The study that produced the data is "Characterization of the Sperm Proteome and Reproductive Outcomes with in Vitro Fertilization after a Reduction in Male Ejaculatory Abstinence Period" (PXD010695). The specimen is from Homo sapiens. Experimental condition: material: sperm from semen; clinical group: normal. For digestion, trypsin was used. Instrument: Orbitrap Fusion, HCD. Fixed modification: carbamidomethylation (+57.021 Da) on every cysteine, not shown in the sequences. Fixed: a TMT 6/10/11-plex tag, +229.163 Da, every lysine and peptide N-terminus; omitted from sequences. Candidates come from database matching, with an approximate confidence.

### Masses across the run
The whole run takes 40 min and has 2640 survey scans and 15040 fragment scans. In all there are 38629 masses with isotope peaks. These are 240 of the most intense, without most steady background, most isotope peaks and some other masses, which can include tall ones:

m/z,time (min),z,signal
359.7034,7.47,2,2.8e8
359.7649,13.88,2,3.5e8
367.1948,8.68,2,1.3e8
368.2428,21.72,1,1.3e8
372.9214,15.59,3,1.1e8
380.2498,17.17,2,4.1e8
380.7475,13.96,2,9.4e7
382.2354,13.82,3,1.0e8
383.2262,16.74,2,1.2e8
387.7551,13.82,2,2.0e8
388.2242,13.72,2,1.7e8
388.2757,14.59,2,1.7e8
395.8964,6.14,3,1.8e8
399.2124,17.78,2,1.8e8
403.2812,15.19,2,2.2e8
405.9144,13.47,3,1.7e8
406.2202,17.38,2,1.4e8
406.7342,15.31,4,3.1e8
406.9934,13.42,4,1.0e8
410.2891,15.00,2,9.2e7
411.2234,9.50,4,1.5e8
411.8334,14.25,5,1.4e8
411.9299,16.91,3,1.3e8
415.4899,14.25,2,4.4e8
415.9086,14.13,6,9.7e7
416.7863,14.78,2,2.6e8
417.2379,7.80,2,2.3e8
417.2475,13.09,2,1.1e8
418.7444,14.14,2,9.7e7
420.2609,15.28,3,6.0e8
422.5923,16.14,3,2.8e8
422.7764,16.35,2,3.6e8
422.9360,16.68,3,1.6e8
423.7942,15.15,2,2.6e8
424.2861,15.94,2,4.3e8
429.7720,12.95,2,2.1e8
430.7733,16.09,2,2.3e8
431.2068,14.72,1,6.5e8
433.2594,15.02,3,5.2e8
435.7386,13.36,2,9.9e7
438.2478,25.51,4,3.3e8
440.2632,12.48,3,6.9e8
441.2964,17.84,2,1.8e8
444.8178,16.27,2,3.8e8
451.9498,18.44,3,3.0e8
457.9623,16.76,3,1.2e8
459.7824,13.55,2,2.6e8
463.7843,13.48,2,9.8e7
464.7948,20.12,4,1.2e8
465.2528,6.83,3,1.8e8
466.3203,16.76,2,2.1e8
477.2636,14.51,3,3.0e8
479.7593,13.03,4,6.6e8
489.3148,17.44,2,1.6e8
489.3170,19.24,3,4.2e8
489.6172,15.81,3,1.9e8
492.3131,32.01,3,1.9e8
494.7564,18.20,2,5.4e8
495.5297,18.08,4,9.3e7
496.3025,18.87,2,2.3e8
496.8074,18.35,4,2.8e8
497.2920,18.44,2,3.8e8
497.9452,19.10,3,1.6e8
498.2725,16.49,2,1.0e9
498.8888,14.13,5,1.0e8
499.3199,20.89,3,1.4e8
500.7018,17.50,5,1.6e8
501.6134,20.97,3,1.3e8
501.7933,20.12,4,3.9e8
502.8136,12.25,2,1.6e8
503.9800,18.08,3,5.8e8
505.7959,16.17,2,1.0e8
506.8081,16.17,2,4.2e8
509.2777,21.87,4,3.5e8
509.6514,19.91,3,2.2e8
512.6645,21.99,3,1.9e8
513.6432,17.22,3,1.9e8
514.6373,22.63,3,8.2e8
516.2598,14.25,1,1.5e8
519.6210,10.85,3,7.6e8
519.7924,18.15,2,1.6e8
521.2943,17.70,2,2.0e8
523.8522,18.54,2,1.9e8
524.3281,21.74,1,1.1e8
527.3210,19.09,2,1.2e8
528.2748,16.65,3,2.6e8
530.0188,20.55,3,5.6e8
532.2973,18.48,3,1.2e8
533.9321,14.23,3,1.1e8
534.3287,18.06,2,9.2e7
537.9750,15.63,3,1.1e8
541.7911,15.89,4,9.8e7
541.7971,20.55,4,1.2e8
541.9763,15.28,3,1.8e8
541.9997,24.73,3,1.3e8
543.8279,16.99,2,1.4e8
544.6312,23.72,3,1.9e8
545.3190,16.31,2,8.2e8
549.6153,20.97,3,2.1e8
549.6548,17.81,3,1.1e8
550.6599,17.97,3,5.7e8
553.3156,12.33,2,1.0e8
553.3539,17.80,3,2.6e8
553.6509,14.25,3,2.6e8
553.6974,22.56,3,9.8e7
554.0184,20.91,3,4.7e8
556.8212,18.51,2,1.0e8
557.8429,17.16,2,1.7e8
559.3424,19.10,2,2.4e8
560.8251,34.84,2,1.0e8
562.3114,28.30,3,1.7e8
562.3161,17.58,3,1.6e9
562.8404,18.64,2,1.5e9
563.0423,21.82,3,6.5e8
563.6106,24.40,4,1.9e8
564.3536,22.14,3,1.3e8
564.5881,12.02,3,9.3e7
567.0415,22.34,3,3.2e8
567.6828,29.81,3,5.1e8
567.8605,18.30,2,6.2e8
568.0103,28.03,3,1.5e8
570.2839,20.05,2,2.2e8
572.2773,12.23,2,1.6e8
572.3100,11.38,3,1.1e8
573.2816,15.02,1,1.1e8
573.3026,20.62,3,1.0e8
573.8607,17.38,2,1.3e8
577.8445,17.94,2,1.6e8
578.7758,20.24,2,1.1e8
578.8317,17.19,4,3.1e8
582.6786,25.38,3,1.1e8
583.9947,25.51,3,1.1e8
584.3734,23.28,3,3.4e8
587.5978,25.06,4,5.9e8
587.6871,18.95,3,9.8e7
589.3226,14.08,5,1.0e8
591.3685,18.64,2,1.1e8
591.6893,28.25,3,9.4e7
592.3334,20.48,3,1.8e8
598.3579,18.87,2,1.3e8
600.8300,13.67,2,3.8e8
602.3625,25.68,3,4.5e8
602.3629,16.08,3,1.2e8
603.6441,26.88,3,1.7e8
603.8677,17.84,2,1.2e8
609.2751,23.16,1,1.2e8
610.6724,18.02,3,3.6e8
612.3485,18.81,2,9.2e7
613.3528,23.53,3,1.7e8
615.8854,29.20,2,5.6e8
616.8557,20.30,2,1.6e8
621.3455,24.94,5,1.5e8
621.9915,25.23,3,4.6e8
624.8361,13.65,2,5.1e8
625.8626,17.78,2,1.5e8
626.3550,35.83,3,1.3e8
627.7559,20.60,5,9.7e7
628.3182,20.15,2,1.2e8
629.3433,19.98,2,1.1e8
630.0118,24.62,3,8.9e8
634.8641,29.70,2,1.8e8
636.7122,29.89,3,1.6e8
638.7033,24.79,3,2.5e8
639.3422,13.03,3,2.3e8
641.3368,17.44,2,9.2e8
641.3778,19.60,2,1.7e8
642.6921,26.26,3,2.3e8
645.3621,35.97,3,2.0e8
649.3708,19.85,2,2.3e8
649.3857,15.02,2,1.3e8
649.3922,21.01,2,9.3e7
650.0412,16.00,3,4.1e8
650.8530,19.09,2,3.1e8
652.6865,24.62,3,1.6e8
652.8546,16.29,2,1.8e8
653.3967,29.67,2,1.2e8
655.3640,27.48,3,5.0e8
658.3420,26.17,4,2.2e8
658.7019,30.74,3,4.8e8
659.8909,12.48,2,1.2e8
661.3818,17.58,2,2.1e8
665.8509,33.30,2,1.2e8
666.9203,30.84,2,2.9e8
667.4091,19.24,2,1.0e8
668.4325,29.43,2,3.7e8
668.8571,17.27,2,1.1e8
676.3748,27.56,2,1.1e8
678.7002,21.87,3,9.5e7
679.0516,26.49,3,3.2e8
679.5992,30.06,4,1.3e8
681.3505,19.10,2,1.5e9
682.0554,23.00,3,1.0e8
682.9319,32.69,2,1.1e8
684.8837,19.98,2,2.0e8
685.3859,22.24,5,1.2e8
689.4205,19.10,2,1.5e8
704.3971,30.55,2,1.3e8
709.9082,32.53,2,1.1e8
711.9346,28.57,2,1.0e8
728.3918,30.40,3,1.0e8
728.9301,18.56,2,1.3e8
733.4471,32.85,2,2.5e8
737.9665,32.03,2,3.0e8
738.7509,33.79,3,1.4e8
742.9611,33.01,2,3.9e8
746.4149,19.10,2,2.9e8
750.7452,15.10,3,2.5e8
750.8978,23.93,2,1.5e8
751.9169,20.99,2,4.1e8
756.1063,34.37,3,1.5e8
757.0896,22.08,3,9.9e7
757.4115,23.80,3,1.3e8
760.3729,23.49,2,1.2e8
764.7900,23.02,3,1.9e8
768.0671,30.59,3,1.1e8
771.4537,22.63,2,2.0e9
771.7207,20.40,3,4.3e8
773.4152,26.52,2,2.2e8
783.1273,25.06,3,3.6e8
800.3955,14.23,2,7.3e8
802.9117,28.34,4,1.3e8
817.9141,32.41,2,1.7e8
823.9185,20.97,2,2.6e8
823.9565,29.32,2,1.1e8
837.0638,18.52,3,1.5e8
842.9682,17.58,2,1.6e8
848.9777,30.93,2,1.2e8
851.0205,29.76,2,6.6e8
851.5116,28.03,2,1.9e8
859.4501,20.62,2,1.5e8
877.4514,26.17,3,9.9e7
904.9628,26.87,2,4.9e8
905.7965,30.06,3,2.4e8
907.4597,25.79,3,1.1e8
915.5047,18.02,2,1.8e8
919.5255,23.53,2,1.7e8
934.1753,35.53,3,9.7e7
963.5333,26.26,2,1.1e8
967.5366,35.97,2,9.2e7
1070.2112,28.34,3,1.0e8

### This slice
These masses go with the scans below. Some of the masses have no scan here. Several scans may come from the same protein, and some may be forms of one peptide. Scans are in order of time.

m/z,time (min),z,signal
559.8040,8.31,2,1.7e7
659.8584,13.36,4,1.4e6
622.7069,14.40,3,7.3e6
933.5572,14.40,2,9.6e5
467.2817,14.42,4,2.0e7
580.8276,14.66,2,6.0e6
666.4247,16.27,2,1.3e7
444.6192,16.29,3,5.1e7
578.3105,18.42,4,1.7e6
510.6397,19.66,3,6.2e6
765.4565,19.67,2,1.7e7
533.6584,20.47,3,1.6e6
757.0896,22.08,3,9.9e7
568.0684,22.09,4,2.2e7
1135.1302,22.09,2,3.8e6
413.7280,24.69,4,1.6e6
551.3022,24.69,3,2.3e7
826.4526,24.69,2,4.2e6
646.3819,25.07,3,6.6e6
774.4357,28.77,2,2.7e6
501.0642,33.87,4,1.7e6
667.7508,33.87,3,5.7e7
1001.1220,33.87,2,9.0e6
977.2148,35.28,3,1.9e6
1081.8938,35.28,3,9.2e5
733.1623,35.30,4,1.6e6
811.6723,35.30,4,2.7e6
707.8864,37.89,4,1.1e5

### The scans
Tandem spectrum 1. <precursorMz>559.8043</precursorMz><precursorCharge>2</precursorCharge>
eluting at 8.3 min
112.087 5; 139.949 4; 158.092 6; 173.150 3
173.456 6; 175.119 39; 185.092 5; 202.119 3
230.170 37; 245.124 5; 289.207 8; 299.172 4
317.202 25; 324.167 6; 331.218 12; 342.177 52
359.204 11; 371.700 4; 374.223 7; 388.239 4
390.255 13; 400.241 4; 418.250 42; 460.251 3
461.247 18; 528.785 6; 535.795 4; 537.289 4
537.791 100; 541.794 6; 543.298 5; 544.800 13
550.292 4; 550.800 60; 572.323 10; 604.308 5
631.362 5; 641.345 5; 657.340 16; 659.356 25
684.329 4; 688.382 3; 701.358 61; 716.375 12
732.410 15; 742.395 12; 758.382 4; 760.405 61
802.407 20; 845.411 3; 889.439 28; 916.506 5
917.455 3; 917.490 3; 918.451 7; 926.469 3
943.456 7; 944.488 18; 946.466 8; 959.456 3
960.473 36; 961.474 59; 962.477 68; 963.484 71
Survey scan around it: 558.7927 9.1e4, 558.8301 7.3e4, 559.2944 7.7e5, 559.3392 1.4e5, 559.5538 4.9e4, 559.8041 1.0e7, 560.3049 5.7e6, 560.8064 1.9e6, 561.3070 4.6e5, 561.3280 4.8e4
Best candidate: SSPASTPSR, 99%
Protein: DNA replication licensing factor MCM4 (MCM4, P33991)
What each peak is: 760.41: b(6) | 550.80: prec-H2O++ | 342.18: y(3)-NH3 | 175.12: y(1) | 230.17: cleaved tag | 659.36: b(5) | 317.20: b(1) | 802.41: y(8) | 944.49: b(8) | 732.41: a(6) | 742.40: b(6)-H2O | 359.20: y(3) | 572.32: b(4) | 289.21: a(1) | 158.09: y(1)-NH3 | 641.35: b(5)-H2O | 112.09: R-NH3 immonium | 631.36: a(5) | 245.12: y(2)-NH3 | 460.25: y(4)

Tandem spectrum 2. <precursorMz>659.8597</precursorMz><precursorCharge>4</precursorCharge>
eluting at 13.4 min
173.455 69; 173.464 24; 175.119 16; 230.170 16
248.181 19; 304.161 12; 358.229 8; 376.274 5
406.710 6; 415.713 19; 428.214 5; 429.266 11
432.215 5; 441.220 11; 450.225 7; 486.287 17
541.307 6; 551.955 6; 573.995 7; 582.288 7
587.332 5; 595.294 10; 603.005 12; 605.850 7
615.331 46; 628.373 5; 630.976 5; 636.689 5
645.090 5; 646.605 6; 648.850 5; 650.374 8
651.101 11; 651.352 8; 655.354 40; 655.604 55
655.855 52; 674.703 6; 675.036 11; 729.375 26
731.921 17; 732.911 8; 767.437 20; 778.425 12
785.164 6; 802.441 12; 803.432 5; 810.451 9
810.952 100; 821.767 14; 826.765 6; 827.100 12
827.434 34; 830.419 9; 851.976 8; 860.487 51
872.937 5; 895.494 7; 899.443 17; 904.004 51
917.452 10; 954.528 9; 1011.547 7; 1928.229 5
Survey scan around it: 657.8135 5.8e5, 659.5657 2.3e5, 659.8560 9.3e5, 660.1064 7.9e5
Best candidate: GAAGENTSVSAGEEKKEER, 99%
Protein: Testis-specific Y-encoded-like protein 5 (TSPYL5, Q86VY4)
What each peak is: 810.95: y(10)++ | 655.60: prec-NH3++++ | 655.86: prec-NH3++++ isotope | 860.49: y(11)++ | 904.00: y(12)++ | 615.33: b(5) | 655.35: prec-H2O++++ | 729.38: b(6) | 767.44: y(9)++ | 731.92: y(8)++ | 486.29: b(4) | 899.44: b(8)-H2O | 175.12: y(1) | 230.17: cleaved tag | 603.01: y(12)+++ | 304.16: y(2) | 802.44: y(10)-NH3++ | 778.43: b(17)+++ | 429.27: b(3) | 675.04: y(14)+++ isotope | 917.45: b(8) | 830.42: b(7) | 954.53: y(13)++ | 358.23: b(2) | 851.98: y(11)-NH3++ | 895.49: y(12)-NH3++ | 1011.55: y(14)++ | 574.00: y(11)+++ | 674.70: y(14)+++ | 636.69: y(13)+++ | 587.33: a(5)

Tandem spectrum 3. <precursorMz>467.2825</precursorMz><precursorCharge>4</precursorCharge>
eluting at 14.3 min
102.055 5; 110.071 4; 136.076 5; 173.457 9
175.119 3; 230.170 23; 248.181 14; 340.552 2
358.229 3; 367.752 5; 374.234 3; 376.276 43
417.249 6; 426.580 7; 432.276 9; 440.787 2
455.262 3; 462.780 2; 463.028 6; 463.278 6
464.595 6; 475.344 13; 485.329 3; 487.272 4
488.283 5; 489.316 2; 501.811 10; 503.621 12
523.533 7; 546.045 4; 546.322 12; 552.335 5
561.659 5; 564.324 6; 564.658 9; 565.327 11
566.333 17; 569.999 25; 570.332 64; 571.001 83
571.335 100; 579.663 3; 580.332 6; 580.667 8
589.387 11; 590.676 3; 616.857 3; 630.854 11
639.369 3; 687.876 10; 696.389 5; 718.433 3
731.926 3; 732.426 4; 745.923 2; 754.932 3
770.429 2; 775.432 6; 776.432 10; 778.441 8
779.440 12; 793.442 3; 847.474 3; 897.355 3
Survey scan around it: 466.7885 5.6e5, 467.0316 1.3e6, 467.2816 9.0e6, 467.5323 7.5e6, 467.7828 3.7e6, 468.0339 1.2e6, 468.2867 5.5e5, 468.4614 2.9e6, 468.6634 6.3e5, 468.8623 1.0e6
Best candidate: FKEREENVK, 99%
Protein: Cullin-associated NEDD8-dissociated protein 1 (CAND1, Q86VP6) (or a close relative)
What each peak is: 376.28: y(1) | 230.17: cleaved tag | 566.33: b(5)-NH3++ | 475.34: y(2) | 630.85: b(6)-NH3++ | 589.39: y(3) | 687.88: b(7)-NH3++ | 501.81: b(4)-NH3++ | 432.28: b(3)++ | 426.58: b(6)+++ | 463.03: prec-NH3++++ | 463.28: prec-NH3++++ isotope | 464.60: b(7)+++ | 696.39: b(7)++ | 367.75: b(2)++ | 102.06: E immonium | 718.43: y(4) | 639.37: b(6)++ | 847.47: y(5) | 745.92: b(8)++ | 462.78: prec-H2O++++ | 340.55: b(4)+++

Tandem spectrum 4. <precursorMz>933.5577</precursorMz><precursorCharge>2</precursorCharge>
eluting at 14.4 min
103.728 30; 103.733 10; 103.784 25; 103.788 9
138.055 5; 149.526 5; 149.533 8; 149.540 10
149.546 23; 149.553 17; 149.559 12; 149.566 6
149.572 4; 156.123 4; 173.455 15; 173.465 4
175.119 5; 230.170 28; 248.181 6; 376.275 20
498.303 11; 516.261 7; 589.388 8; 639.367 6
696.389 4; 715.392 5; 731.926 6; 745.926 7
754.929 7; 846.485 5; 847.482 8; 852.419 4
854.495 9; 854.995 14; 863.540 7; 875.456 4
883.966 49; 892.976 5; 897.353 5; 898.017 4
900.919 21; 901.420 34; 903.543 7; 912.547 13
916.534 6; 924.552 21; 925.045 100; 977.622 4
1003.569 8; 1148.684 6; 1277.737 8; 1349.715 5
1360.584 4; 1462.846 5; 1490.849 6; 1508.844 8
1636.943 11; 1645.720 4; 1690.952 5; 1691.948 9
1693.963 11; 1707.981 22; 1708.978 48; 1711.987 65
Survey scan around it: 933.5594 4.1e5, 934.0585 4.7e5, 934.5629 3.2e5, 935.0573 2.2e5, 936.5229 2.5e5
The same neutral mass as scan 3, at another charge and at about the same time. Recurring here: scan 3's b(6)++, b(7)++, b(8)++, y(1), y(3) and y(5).
Best candidate: FKEREENVK, 99%
Protein: Cullin-associated NEDD8-dissociated protein 1 (CAND1, Q86VP6) (or a close relative)
What each peak is: 925.05: prec-NH3++ | 230.17: cleaved tag | 924.55: prec-H2O++ | 376.28: y(1) | 1003.57: y(6) | 847.48: y(5) | 589.39: y(3) | 1277.74: b(6) | 863.54: b(3) | 745.93: b(8)++ | 639.37: b(6)++ | 1148.68: b(5) | 1490.85: b(8) | 1462.85: a(8) | 696.39: b(7)++

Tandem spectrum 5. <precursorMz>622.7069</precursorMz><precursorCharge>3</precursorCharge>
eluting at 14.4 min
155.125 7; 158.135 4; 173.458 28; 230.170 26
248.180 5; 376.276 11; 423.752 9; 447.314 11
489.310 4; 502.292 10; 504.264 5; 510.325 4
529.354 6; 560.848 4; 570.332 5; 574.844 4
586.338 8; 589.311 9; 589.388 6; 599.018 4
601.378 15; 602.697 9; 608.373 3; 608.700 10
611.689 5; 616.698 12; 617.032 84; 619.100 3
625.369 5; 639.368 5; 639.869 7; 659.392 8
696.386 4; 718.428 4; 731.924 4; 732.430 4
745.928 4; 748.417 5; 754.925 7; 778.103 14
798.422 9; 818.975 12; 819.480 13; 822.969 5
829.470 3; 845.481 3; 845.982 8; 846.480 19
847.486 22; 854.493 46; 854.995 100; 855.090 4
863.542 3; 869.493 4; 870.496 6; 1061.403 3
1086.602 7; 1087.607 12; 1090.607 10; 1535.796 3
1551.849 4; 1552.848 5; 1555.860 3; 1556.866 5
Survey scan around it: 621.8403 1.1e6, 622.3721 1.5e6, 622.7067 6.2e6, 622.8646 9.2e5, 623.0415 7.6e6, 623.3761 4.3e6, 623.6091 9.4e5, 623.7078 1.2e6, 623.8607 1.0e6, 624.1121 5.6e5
Same neutral mass as scan 4, in a different charge state and at about the same time. Recurring here: scan 4's b(3), b(6)++, b(7)++, b(8)++, y(1) and y(3).
Best candidate: FKEREENVK, 99%
Protein: Cullin-associated NEDD8-dissociated protein 1 (CAND1, Q86VP6) (or a close relative)
What each peak is: 617.03: prec-NH3+++ | 230.17: cleaved tag | 616.70: prec-H2O+++ | 376.28: y(1) | 502.29: y(6)++ | 639.87: b(6)++ isotope | 589.39: y(3) | 639.37: b(6)++ | 745.93: b(8)++ | 718.43: y(4) | 574.84: b(5)++ | 510.33: b(4)++ | 696.39: b(7)++ | 829.47: y(5)-H2O | 863.54: b(3)

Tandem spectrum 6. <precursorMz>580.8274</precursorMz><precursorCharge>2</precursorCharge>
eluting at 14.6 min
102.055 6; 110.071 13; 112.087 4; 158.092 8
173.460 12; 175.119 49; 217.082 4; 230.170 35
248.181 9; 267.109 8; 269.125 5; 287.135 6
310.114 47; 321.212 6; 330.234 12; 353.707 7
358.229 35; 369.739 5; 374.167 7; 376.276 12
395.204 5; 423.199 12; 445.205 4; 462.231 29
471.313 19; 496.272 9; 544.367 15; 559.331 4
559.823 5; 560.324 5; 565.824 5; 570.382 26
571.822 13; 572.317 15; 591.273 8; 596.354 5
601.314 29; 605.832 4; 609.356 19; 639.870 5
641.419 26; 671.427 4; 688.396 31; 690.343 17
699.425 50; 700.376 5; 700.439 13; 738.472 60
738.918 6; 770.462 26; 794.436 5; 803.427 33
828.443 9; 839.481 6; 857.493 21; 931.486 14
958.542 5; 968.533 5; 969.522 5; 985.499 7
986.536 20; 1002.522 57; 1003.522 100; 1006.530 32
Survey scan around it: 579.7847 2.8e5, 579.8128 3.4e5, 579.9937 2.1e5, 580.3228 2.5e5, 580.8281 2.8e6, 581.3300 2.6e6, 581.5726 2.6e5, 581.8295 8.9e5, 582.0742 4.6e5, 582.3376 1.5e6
Best candidate: QLVEASER, 99%
Protein: Serine/threonine-protein kinase MRCK beta (CDC42BPB, Q9Y5S2)
What each peak is: 699.43: b(4) | 175.12: y(1) | 358.23: b(1) | 230.17: cleaved tag | 803.43: y(7) | 462.23: y(4) | 570.38: b(3) | 770.46: b(5) | 857.49: b(6) | 986.54: b(7) | 471.31: b(2) | 690.34: y(6) | 572.32: prec-NH3++ | 571.82: prec-H2O++ | 330.23: a(1) | 591.27: y(5) | 158.09: y(1)-NH3 | 374.17: y(3)-NH3 | 287.14: y(2)-NH3 | 839.48: b(6)-H2O | 102.06: E immonium | 968.53: b(7)-H2O | 958.54: a(7) | 671.43: a(4) | 445.21: y(4)-NH3 | 112.09: R-NH3 immonium

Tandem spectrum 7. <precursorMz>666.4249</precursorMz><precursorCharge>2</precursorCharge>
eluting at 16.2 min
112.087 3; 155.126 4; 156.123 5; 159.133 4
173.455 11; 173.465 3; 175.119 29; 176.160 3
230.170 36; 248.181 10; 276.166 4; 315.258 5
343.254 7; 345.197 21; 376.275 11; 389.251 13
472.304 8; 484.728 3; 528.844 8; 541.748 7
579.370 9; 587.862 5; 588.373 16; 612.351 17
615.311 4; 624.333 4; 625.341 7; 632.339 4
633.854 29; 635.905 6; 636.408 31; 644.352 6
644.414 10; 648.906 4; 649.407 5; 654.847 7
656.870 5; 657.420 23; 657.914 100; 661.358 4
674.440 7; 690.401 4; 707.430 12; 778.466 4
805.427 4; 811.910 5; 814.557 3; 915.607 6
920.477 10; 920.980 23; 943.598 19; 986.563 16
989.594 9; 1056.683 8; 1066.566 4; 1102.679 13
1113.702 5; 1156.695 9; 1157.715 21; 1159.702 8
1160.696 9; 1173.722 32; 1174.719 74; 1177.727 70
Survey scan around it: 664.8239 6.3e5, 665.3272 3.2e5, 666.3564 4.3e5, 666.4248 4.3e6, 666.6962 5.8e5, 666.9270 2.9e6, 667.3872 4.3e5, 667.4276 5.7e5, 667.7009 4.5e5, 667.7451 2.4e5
Best candidate: LKNEITR, 99%
Protein: Cullin-associated NEDD8-dissociated protein 1 (CAND1, Q86VP6)
What each peak is: 657.91: prec-NH3++ | 230.17: cleaved tag | 175.12: y(1) | 657.42: prec-H2O++ | 943.60: b(4) | 389.25: y(3) | 989.59: y(6) | 579.37: b(6)++ | 472.30: b(4)++ | 1056.68: b(5) | 528.84: b(5)++ | 343.25: b(1) | 915.61: a(4) | 315.26: a(1) | 276.17: y(2) | 632.34: y(5) | 615.31: y(5)-NH3 | 814.56: b(3) | 112.09: R-NH3 immonium

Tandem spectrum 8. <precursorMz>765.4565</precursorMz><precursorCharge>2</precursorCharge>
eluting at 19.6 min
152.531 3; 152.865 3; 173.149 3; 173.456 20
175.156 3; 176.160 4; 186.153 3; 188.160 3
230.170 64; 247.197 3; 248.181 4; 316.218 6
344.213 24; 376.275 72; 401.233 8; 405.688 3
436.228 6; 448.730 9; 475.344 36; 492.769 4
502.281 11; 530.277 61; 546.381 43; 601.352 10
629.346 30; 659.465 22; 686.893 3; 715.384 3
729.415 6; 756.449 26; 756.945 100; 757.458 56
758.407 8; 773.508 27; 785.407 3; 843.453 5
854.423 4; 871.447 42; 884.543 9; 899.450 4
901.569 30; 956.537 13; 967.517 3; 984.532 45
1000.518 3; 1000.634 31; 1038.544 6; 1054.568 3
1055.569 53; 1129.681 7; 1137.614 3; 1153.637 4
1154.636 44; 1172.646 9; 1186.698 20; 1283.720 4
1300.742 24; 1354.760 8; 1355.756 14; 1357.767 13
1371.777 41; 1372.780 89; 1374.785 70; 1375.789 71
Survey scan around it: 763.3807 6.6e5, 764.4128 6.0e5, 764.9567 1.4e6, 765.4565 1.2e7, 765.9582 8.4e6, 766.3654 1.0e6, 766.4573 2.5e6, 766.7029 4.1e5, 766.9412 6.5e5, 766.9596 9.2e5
Best candidate: NGEVQNLAVK, 99%
Protein: Cullin-associated NEDD8-dissociated protein 1 (CAND1, Q86VP6) (or a close relative)
What each peak is: 756.95: prec-NH3++ | 376.28: y(1) | 230.17: cleaved tag | 530.28: b(3) | 1055.57: b(8) | 984.53: b(7) | 1154.64: b(9) | 546.38: y(3) | 871.45: b(6) | 475.34: y(2) | 1000.63: y(7) | 629.35: b(4) | 901.57: y(6) | 773.51: y(5) | 756.45: prec-H2O++ | 344.21: b(1) | 659.47: y(4) | 1186.70: y(9) | 956.54: a(7) | 502.28: a(3) | 601.35: a(4) | 884.54: y(6)-NH3 | 401.23: b(2) | 1129.68: y(8) | 1038.54: b(8)-NH3 | 316.22: a(1) | 843.45: a(6) | 854.42: b(6)-NH3 | 1137.61: b(9)-NH3

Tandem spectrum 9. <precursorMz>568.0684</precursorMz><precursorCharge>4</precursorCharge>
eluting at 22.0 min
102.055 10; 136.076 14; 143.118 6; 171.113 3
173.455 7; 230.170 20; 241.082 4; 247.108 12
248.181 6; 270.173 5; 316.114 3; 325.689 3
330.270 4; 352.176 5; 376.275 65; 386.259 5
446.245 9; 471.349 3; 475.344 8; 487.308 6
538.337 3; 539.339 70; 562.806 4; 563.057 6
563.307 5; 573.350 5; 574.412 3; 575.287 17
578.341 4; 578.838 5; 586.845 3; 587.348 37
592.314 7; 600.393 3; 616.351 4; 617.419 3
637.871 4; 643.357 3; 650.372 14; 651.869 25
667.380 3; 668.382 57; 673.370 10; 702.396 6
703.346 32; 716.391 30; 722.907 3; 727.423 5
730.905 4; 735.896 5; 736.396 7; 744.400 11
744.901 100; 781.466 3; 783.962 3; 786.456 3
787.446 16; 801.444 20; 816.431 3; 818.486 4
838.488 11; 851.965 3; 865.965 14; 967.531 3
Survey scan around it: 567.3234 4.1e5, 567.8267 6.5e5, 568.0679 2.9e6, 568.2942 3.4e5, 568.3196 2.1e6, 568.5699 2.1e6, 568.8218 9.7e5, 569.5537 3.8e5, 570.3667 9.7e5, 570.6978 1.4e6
Best candidate: SEEQLKEEGIEYK, 99%
Protein: Dihydrolipoyl dehydrogenase, mitochondrial (DLD, P09622)
What each peak is: 744.90: b(9)++ | 539.34: y(2) | 376.28: y(1) | 668.38: y(3) | 587.35: b(6)++ | 703.35: b(4) | 716.39: b(8)++ | 651.87: b(7)++ | 230.17: cleaved tag | 801.44: b(10)++ | 575.29: b(3) | 865.97: b(11)++ | 136.08: Y immonium | 650.37: y(3)-H2O | 838.49: y(5) | 102.06: E immonium | 673.37: KEEG internal | 446.25: b(2) | 736.40: b(9)-H2O++ isotope | 487.31: KE internal | 143.12: GI-CO internal | 578.84: b(6)-NH3++ | 735.90: b(9)-H2O++ | 727.42: y(8)++ | 270.17: y(2)++ | 616.35: KEE internal | 578.34: b(6)-H2O++ | 781.47: y(4) | 471.35: LK internal | 783.96: y(9)++ | 325.69: y(3)-H2O++ | 600.39: LKE internal | 816.43: b(5) | 171.11: GI internal | 967.53: y(6) | 316.11: EEG internal | 643.36: b(7)-NH3++

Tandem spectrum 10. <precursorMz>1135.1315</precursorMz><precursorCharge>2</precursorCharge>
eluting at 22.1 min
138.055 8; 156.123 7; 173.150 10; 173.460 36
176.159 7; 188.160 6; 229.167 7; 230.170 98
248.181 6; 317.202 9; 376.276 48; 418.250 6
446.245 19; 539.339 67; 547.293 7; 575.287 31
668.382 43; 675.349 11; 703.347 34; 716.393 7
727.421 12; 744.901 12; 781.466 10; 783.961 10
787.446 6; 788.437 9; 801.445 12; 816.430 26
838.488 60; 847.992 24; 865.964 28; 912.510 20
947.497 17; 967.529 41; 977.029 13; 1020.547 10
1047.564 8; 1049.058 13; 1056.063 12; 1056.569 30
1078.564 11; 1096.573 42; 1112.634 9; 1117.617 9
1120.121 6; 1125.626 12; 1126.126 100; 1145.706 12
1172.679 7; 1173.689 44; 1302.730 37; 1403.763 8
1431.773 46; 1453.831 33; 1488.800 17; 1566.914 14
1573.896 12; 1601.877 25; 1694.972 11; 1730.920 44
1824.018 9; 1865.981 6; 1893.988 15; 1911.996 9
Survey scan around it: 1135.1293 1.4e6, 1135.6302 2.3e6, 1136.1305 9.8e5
The same neutral mass as scan 9, at another charge and at about the same time. The peaks in common include scan 9's y(1), y(2), y(3), y(4), y(5), y(6), y(8)++ and y(9)++.
Best candidate: SEEQLKEEGIEYK, 99%
Protein: Dihydrolipoyl dehydrogenase, mitochondrial (DLD, P09622)
What each peak is: 1126.13: prec-H2O++ | 230.17: cleaved tag | 539.34: y(2) | 838.49: y(5) | 376.28: y(1) | 1431.77: b(8) | 1173.69: b(6) | 1730.92: b(11) | 668.38: y(3) | 1096.57: y(7) | 967.53: y(6) | 1302.73: b(7) | 703.35: b(4) | 1453.83: y(8) | 575.29: b(3) | 865.96: b(11)++ | 816.43: b(5) | 1601.88: b(10) | 847.99: y(10)++ | 912.51: y(11)++ | 446.25: b(2) | 947.50: b(12)++ | 1488.80: b(9) | 1893.99: b(12) | 1566.91: y(9) | 977.03: y(12)++ | 727.42: y(8)++ | 744.90: b(9)++ | 801.45: b(10)++ | 1694.97: y(10) | 1078.56: y(7)-H2O | 675.35: a(4) | 783.96: y(9)++ | 781.47: y(4) | 317.20: b(1) | 1824.02: y(11) | 788.44: a(5) | 716.39: b(8)++ | 547.29: a(3) | 418.25: a(2) | 1865.98: a(12)

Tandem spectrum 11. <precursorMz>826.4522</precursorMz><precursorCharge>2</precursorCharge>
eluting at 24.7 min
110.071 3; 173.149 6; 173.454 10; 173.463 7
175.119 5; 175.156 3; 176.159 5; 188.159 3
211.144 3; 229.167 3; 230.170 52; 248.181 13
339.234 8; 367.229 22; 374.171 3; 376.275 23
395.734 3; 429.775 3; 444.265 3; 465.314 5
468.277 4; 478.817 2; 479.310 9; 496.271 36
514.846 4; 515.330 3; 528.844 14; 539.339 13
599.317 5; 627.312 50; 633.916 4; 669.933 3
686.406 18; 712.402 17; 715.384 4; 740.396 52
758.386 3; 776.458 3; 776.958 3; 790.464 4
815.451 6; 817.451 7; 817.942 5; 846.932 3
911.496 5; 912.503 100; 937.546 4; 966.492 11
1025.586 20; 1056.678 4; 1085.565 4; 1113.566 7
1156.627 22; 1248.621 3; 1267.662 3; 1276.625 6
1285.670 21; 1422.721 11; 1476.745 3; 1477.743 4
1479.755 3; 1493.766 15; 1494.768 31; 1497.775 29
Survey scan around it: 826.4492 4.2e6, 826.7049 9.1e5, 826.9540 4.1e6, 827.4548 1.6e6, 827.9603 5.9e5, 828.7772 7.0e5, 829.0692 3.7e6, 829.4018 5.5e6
Best candidate: HEMLPEFYK, 99%
Protein: Cullin-associated NEDD8-dissociated protein 1 (CAND1, Q86VP6)
What each peak is: 912.50: y(5) | 740.40: b(4) | 230.17: cleaved tag | 627.31: b(3) | 496.27: b(2) | 376.28: y(1) | 367.23: b(1) | 1156.63: y(7) | 1285.67: y(8) | 1025.59: y(6) | 686.41: y(3) | 712.40: a(4) | 539.34: y(2) | 966.49: b(6) | 339.23: a(1) | 817.45: prec-H2O++ | 1113.57: b(7) | 815.45: y(4) | 1276.63: b(8) | 599.32: a(3) | 817.94: prec-NH3++ | 468.28: a(2) | 1085.57: a(7) | 1267.66: y(8)-H2O | 374.17: EML internal | 110.07: H immonium | 211.14: LP internal | 1248.62: a(8)

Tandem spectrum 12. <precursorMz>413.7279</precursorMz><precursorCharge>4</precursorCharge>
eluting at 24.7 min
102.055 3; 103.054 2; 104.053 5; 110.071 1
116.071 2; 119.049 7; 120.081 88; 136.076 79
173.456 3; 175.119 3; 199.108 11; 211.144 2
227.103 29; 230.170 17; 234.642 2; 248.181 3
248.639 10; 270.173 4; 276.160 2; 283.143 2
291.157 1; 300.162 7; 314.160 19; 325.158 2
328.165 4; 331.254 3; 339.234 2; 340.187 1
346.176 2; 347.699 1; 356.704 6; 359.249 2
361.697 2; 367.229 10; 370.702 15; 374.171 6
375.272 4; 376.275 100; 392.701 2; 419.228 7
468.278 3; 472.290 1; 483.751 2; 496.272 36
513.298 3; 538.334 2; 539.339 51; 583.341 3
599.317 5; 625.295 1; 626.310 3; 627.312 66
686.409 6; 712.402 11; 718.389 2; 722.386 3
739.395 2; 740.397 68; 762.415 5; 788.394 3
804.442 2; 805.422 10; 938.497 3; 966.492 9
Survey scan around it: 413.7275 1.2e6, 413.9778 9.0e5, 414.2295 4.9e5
The same neutral mass as scan 11, in a different charge state and at about the same time. The peaks in common include scan 11's b(1), b(2), b(3), b(4), b(6), y(1), y(2) and y(3).
Best candidate: HEMLPEFYK, 99%
Protein: Cullin-associated NEDD8-dissociated protein 1 (CAND1, Q86VP6)
What each peak is: 376.28: y(1) | 120.08: F immonium | 136.08: Y immonium | 740.40: b(4) | 627.31: b(3) | 539.34: y(2) | 496.27: b(2) | 227.10: PE internal | 314.16: b(3)++ | 230.17: cleaved tag | 370.70: b(4)++ | 712.40: a(4) | 199.11: PE-CO internal | 248.64: b(2)++ | 367.23: b(1) | 966.49: b(6) | 419.23: b(5)++ | 686.41: y(3) | 374.17: EML internal | 599.32: a(3) | 104.05: M immonium | 270.17: y(2)++ | 102.06: E immonium | 513.30: y(6)++ | 938.50: a(6) | 722.39: b(4)-H2O | 468.28: a(2) | 361.70: b(4)-H2O++ | 359.25: y(1)-NH3 | 339.23: a(1) | 483.75: b(6)++ | 211.14: LP internal | 110.07: H immonium | 340.19: LPE internal

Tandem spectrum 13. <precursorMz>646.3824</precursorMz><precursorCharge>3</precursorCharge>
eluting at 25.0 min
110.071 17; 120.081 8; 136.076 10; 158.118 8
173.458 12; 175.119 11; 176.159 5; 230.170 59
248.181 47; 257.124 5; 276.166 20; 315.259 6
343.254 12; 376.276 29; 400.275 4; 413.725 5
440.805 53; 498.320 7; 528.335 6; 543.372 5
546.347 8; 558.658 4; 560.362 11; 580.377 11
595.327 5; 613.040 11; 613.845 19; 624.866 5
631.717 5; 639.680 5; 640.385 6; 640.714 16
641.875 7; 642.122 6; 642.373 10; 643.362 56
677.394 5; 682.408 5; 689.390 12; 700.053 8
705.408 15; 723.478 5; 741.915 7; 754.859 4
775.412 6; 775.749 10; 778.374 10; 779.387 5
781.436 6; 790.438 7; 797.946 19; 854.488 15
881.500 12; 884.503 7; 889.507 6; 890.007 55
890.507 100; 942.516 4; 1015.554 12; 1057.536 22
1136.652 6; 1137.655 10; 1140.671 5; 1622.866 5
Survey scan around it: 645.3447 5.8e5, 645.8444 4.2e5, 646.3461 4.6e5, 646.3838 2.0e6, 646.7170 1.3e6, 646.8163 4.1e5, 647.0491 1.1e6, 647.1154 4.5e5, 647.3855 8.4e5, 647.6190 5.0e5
Best candidate: LGQN[Deamidated]GIEDFKK, 98%
Protein: Serine/threonine-protein kinase MRCK beta (CDC42BPB, Q9Y5S2) (or a close relative)
What each peak is: 230.17: cleaved tag | 643.36: b(4) | 440.81: y(3)++ | 376.28: y(1) | 1057.54: b(8) | 797.95: y(10)++ | 705.41: y(8)++ | 343.25: b(1) | 120.08: F immonium | 498.32: y(4)++ | 528.34: b(3) | 640.39: prec-H2O+++ | 781.44: b(10)++ | 315.26: a(1) | 400.28: b(2) | 942.52: b(7)

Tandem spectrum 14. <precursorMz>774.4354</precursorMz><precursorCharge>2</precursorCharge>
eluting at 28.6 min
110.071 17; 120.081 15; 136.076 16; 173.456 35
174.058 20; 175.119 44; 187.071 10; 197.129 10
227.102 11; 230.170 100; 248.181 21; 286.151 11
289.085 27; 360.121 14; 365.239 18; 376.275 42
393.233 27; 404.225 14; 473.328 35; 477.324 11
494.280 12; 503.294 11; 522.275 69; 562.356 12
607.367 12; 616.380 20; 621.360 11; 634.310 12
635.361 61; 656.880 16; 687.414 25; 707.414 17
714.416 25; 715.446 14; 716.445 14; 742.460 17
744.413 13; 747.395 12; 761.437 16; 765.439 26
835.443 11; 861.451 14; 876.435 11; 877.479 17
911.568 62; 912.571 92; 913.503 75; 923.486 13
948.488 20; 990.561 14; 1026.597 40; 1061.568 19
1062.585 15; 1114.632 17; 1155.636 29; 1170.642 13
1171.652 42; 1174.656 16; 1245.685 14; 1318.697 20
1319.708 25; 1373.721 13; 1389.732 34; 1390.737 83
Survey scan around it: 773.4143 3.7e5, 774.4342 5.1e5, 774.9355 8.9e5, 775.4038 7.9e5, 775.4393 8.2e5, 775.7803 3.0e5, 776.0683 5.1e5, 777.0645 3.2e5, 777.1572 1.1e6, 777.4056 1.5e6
Best candidate: YEIPESLLAQR, 99%
Protein: Synaptotagmin-like protein 4 (SYTL4, Q96C24)
What each peak is: 230.17: cleaved tag | 913.50: y(8) | 522.28: b(2) | 635.36: b(3) | 175.12: y(1) | 1026.60: y(9) | 1155.64: y(10) | 393.23: b(1) | 687.41: y(6) | 948.49: b(6) | 1061.57: b(7) | 365.24: a(1) | 1174.66: b(8) | 136.08: Y immonium | 861.45: b(5) | 1245.69: b(9) | 494.28: a(2) | 607.37: a(3) | 286.15: y(2)-NH3

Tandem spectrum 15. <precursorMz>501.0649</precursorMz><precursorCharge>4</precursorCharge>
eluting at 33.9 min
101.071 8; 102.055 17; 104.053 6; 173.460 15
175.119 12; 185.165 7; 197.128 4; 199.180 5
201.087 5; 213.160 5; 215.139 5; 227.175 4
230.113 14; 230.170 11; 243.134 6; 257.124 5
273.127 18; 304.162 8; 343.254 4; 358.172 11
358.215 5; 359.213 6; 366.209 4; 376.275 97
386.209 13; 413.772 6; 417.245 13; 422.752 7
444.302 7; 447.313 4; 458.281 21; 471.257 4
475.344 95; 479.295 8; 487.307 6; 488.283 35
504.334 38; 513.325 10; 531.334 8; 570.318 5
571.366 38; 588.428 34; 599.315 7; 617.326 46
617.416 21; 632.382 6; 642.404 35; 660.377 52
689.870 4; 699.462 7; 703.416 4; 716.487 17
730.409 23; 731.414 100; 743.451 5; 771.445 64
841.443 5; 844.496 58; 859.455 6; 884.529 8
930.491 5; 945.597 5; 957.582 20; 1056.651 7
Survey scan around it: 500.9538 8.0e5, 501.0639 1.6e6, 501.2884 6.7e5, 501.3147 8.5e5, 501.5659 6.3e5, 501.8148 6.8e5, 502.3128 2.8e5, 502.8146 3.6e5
Best candidate: ITSEALLVTQQLVK, 99%
Protein: Cullin-associated NEDD8-dissociated protein 1 (CAND1, Q86VP6)
What each peak is: 731.41: b(5) | 376.28: y(1) | 475.34: y(2) | 844.50: b(6) | 660.38: b(4) | 588.43: y(3) | 957.58: b(7) | 716.49: y(4) | 102.06: E immonium | 230.11: TQ internal | 358.17: TQQ internal | 230.17: cleaved tag | 513.33: b(3)-H2O | 531.33: b(3) | 101.07: Q immonium | 1056.65: b(8) | 185.17: LV-CO internal | 699.46: y(4)-NH3 | 444.30: b(2) | 632.38: a(4) | 201.09: EA internal | 257.12: QQ internal | 945.60: y(6) | 199.18: LL-CO internal | 213.16: LV internal | 343.25: b(1) | 703.42: a(5) | 471.26: TQQL internal | 227.18: LL internal

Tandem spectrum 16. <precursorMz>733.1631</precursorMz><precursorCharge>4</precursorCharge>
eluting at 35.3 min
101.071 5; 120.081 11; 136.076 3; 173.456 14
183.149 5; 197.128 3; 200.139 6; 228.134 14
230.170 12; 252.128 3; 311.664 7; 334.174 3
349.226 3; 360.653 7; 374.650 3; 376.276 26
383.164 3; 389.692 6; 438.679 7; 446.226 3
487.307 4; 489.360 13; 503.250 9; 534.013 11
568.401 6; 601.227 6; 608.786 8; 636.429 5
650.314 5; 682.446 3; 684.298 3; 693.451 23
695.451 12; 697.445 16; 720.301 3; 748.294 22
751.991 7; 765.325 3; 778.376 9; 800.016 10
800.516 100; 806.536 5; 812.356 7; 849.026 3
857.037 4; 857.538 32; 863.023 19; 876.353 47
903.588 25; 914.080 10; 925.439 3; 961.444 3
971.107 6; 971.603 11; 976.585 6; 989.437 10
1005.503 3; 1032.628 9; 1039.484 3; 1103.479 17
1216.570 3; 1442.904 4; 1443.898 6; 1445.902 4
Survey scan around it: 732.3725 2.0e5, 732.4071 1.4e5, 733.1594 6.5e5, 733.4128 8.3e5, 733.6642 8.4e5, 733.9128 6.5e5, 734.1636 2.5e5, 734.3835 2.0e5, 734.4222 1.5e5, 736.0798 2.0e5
Best candidate: M[Oxidation]S[Phospho]GFQINLNPLKEPLGFIK, 99%
Protein: Synaptophysin-like protein 1 (SYPL1, Q16563)
What each peak is: 800.52: y(10)++ | 876.35: b(5) | 857.54: y(11)++ | 376.28: y(1) | 903.59: y(6) | 693.45: y(4) | 748.29: b(4) | 1103.48: b(7) | 697.45: PLKE internal | 228.13: IN internal | 489.36: y(2) | 695.45: y(8)++ | 230.17: cleaved tag | 534.01: y(10)+++ | 971.60: y(13)++ isotope | 120.08: F immonium | 914.08: y(12)++ | 989.44: b(6) | 778.38: b(5)-H3PO4 | 503.25: b(3)-H3PO4 | 1032.63: y(7) | 812.36: b(5)-CH4SO | 751.99: y(9)++ | 601.23: b(3) | 200.14: IN-CO internal | 971.11: y(13)++ | 568.40: PLK internal | 636.43: y(3) | 101.07: Q immonium | 650.31: b(4)-H3PO4 | 806.54: y(5) | 487.31: KE internal | 682.45: NPLK internal | 849.03: y(11)-NH3++ | 1216.57: b(8) | 1039.48: b(7)-CH4SO | 720.30: a(4) | 925.44: b(6)-CH4SO | 684.30: b(4)-CH4SO | 1005.50: b(7)-H3PO4 | 446.23: b(2)-H3PO4 | 961.44: a(6)

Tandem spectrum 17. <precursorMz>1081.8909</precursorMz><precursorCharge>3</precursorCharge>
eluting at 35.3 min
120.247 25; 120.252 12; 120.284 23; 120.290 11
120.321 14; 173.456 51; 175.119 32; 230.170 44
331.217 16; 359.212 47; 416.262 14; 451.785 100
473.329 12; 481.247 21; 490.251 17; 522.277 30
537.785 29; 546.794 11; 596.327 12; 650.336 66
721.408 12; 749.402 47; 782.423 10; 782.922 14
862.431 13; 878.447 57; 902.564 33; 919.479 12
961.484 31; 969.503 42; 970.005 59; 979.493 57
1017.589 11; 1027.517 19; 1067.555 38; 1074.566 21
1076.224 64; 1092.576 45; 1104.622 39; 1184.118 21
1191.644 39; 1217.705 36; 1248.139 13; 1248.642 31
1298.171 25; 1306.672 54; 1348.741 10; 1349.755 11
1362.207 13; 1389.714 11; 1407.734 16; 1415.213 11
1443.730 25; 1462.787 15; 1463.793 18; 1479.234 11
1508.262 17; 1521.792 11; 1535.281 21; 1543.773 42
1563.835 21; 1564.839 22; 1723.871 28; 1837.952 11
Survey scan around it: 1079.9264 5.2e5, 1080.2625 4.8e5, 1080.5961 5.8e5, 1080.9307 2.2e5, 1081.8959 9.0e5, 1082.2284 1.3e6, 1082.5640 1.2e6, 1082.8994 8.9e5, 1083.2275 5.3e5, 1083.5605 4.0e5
Best candidate: EYQVETIVDTLCTNMLSDKEQLR, 99%
Protein: Cullin-associated NEDD8-dissociated protein 1 (CAND1, Q86VP6)
What each peak is: 451.79: y(5)++ | 650.34: b(3) | 1076.22: prec-NH3+++ | 970.01: y(14)++ isotope | 979.49: b(6) | 878.45: b(5) | 1306.67: b(9) | 749.40: b(4) | 359.21: b(1) | 1092.58: b(7) | 230.17: cleaved tag | 969.50: y(14)++ | 1104.62: y(7) | 1191.64: b(8) | 1217.71: y(8) | 902.56: y(5) | 175.12: y(1) | 961.48: b(6)-H2O | 1248.64: y(19)++ isotope | 522.28: b(2) | 1723.87: y(12) | 1564.84: y(11) isotope | 1563.84: y(11) | 1074.57: b(7)-H2O | 1535.28: b(22)++ | 1463.79: y(10) isotope | 331.22: a(1) | 1462.79: y(10) | 416.26: y(3) | 782.92: y(11)++ isotope | 1248.14: y(19)++ | 862.43: y(12)++ | 721.41: a(4) | 1389.71: b(10)-H2O | 1017.59: y(6) | 1349.76: y(9) isotope | 782.42: y(11)++ | 1348.74: y(9)

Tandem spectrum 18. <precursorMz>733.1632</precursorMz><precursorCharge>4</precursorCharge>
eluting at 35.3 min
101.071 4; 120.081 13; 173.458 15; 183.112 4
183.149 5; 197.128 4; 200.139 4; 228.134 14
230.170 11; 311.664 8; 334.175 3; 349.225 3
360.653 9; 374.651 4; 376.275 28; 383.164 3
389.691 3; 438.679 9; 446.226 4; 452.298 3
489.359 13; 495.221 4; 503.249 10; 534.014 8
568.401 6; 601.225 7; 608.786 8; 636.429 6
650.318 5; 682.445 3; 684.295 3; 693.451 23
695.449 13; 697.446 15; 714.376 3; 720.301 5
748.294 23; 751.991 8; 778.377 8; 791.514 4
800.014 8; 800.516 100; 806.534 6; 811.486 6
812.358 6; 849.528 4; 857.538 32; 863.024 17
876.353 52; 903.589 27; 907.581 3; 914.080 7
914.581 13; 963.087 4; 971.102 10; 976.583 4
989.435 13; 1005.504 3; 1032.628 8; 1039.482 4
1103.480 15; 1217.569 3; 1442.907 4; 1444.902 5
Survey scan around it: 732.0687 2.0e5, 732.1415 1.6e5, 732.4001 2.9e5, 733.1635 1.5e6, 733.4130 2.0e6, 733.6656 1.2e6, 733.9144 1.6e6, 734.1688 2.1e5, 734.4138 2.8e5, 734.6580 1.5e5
The same precursor as scan 16 and at about the same time. The peaks in common include that scan's y(7), y(8)++, y(9)++, y(10)++, y(10)+++, y(11)++, y(12)++ and y(13)++.
Best candidate: M[Oxidation]S[Phospho]GFQINLNPLKEPLGFIK, 99%
Protein: Synaptophysin-like protein 1 (SYPL1, Q16563)
What each peak is: 800.52: y(10)++ | 876.35: b(5) | 857.54: y(11)++ | 376.28: y(1) | 903.59: y(6) | 693.45: y(4) | 748.29: b(4) | 697.45: PLKE internal | 1103.48: b(7) | 228.13: IN internal | 120.08: F immonium | 989.44: b(6) | 695.45: y(8)++ | 489.36: y(2) | 914.58: y(12)++ isotope | 230.17: cleaved tag | 971.10: y(13)++ | 503.25: b(3)-H3PO4 | 778.38: b(5)-H3PO4 | 1032.63: y(7) | 751.99: y(9)++ | 534.01: y(10)+++ | 914.08: y(12)++ | 601.23: b(3) | 636.43: y(3) | 806.53: y(5) | 568.40: PLK internal | 812.36: b(5)-CH4SO | 650.32: b(4)-H3PO4 | 720.30: a(4) | 446.23: b(2)-H3PO4 | 1039.48: b(7)-CH4SO | 200.14: IN-CO internal | 791.51: y(10)-H2O++ | 101.07: Q immonium | 452.30: y(6)++ | 684.30: b(4)-CH4SO | 907.58: PLKEPL internal | 1005.50: b(7)-H3PO4 | 682.45: NPLK internal

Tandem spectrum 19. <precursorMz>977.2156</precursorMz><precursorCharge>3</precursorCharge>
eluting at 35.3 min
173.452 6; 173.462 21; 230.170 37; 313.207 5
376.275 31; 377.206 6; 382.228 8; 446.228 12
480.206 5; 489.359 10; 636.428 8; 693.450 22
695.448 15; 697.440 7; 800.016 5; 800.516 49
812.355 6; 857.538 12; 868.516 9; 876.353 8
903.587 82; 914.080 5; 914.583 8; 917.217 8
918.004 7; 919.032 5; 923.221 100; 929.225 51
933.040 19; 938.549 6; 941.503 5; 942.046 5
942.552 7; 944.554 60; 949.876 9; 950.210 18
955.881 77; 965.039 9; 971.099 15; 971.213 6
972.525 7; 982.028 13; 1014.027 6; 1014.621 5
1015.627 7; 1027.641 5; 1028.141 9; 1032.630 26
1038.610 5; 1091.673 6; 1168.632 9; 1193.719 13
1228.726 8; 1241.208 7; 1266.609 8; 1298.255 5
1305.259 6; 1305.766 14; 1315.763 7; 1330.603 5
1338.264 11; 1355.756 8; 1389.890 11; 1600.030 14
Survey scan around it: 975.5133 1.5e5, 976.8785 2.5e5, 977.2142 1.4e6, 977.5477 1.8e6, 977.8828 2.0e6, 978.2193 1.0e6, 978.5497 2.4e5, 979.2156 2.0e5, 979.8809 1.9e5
Same neutral mass as scan 18, in a different charge state and at about the same time. The peaks in common include that scan's y(4), y(6), y(7), y(8)++, y(10)++, y(11)++, y(12)++ and y(13)++.
Best candidate: M[Oxidation]S[Phospho]GFQINLNPLKEPLGFIK, 98%
Protein: Synaptophysin-like protein 1 (SYPL1, Q16563)
What each peak is: 903.59: y(6) | 955.88: prec-CH4SO+++ | 944.55: prec-H3PO4+++ | 800.52: y(10)++ | 230.17: cleaved tag | 376.28: y(1) | 1032.63: y(7) | 693.45: y(4) | 695.45: y(8)++ | 971.10: y(13)++ | 1600.03: y(10) | 1193.72: y(17)++ | 857.54: y(11)++ | 446.23: b(2)-H3PO4 | 1389.89: y(8) | 489.36: y(2) | 965.04: b(13)-H3PO4++ | 1028.14: y(14)++ isotope | 636.43: y(3) | 914.58: y(12)++ isotope | 1266.61: b(9)-CH4SO | 876.35: b(5) | 1015.63: y(7)-H2O isotope | 697.44: PLKE internal | 1091.67: y(15)++ | 971.21: prec-H2O+++ | 377.21: b(1) | 1014.03: b(13)++ | 812.36: b(5)-CH4SO | 1014.62: y(7)-H2O | 1027.64: y(14)++ | 480.21: b(2)-CH4SO | 1330.60: b(9) | 914.08: y(12)++

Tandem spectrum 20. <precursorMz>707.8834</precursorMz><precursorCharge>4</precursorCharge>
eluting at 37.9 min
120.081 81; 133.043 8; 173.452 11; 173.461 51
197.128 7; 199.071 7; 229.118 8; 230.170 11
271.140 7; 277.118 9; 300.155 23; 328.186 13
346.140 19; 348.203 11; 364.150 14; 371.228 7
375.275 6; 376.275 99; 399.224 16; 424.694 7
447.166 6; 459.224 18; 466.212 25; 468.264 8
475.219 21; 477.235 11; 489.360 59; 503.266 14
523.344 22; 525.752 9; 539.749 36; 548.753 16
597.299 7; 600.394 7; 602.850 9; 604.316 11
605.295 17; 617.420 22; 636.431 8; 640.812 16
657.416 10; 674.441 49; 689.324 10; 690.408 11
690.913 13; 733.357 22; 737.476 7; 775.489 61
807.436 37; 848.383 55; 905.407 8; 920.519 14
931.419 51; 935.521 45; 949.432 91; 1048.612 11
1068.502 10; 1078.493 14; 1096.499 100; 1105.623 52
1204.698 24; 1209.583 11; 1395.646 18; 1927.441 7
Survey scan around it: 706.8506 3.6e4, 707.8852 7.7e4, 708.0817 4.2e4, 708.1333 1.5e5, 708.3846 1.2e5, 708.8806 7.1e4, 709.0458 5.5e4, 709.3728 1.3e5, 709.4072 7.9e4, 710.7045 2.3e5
Best candidate: unassigned

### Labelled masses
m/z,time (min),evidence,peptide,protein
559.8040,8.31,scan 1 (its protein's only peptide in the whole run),SSPASTPSR,MCM4 (rests on one peptide)
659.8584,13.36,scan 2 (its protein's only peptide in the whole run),GAAGENTSVSAGEEKKEER,TSPYL5 (rests on one peptide)
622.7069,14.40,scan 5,FKEREENVK,CAND1 (or a close relative)
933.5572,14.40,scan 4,FKEREENVK,CAND1 (or a close relative)
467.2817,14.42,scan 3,FKEREENVK,CAND1 (or a close relative)
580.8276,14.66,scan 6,QLVEASER,CDC42BPB
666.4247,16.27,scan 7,LKNEITR,CAND1
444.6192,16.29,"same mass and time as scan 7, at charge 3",LKNEITR,CAND1
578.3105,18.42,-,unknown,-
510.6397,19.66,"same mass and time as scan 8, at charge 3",NGEVQNLAVK,CAND1 (or a close relative)
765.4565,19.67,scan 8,NGEVQNLAVK,CAND1 (or a close relative)
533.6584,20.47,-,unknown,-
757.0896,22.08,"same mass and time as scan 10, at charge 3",SEEQLKEEGIEYK,DLD
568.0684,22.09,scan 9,SEEQLKEEGIEYK,DLD
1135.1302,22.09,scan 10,SEEQLKEEGIEYK,DLD
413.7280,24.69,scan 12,HEMLPEFYK,CAND1
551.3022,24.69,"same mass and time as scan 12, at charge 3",HEMLPEFYK,CAND1
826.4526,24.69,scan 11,HEMLPEFYK,CAND1
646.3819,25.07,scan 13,LGQN[Deamidated]GIEDFKK,CDC42BPB (or a close relative)
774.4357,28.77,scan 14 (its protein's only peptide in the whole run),YEIPESLLAQR,SYTL4 (rests on one peptide)
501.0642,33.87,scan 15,ITSEALLVTQQLVK,CAND1
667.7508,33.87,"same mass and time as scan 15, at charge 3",ITSEALLVTQQLVK,CAND1
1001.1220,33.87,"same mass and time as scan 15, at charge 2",ITSEALLVTQQLVK,CAND1
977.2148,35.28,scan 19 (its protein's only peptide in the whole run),M[Oxidation]S[Phospho]GFQINLNPLKEPLGFIK,SYPL1 (rests on one peptide)
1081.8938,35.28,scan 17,EYQVETIVDTLCTNMLSDKEQLR,CAND1
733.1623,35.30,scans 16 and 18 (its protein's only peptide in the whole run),M[Oxidation]S[Phospho]GFQINLNPLKEPLGFIK,SYPL1 (rests on one peptide)
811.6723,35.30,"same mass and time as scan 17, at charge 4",EYQVETIVDTLCTNMLSDKEQLR,CAND1
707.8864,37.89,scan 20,unknown,-

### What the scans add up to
- Scans 3, 4, 5, 7, 8, 11, 12, 15 and 17: 6 peptides of Cullin-associated NEDD8-dissociated protein 1 (CAND1, Q86VP6). These scans cover residues 61-70, 81-103, 365-373, 383-391, 535-548 and 619-625 of its 1230 residues. 2 of the peptides could also come from a close relative.
- Scans 6 and 13: 2 peptides of Serine/threonine-protein kinase MRCK beta (CDC42BPB, Q9Y5S2). These scans cover residues 328-338 and 548-555 of its 1711 residues. 1 of the peptides could also come from a close relative.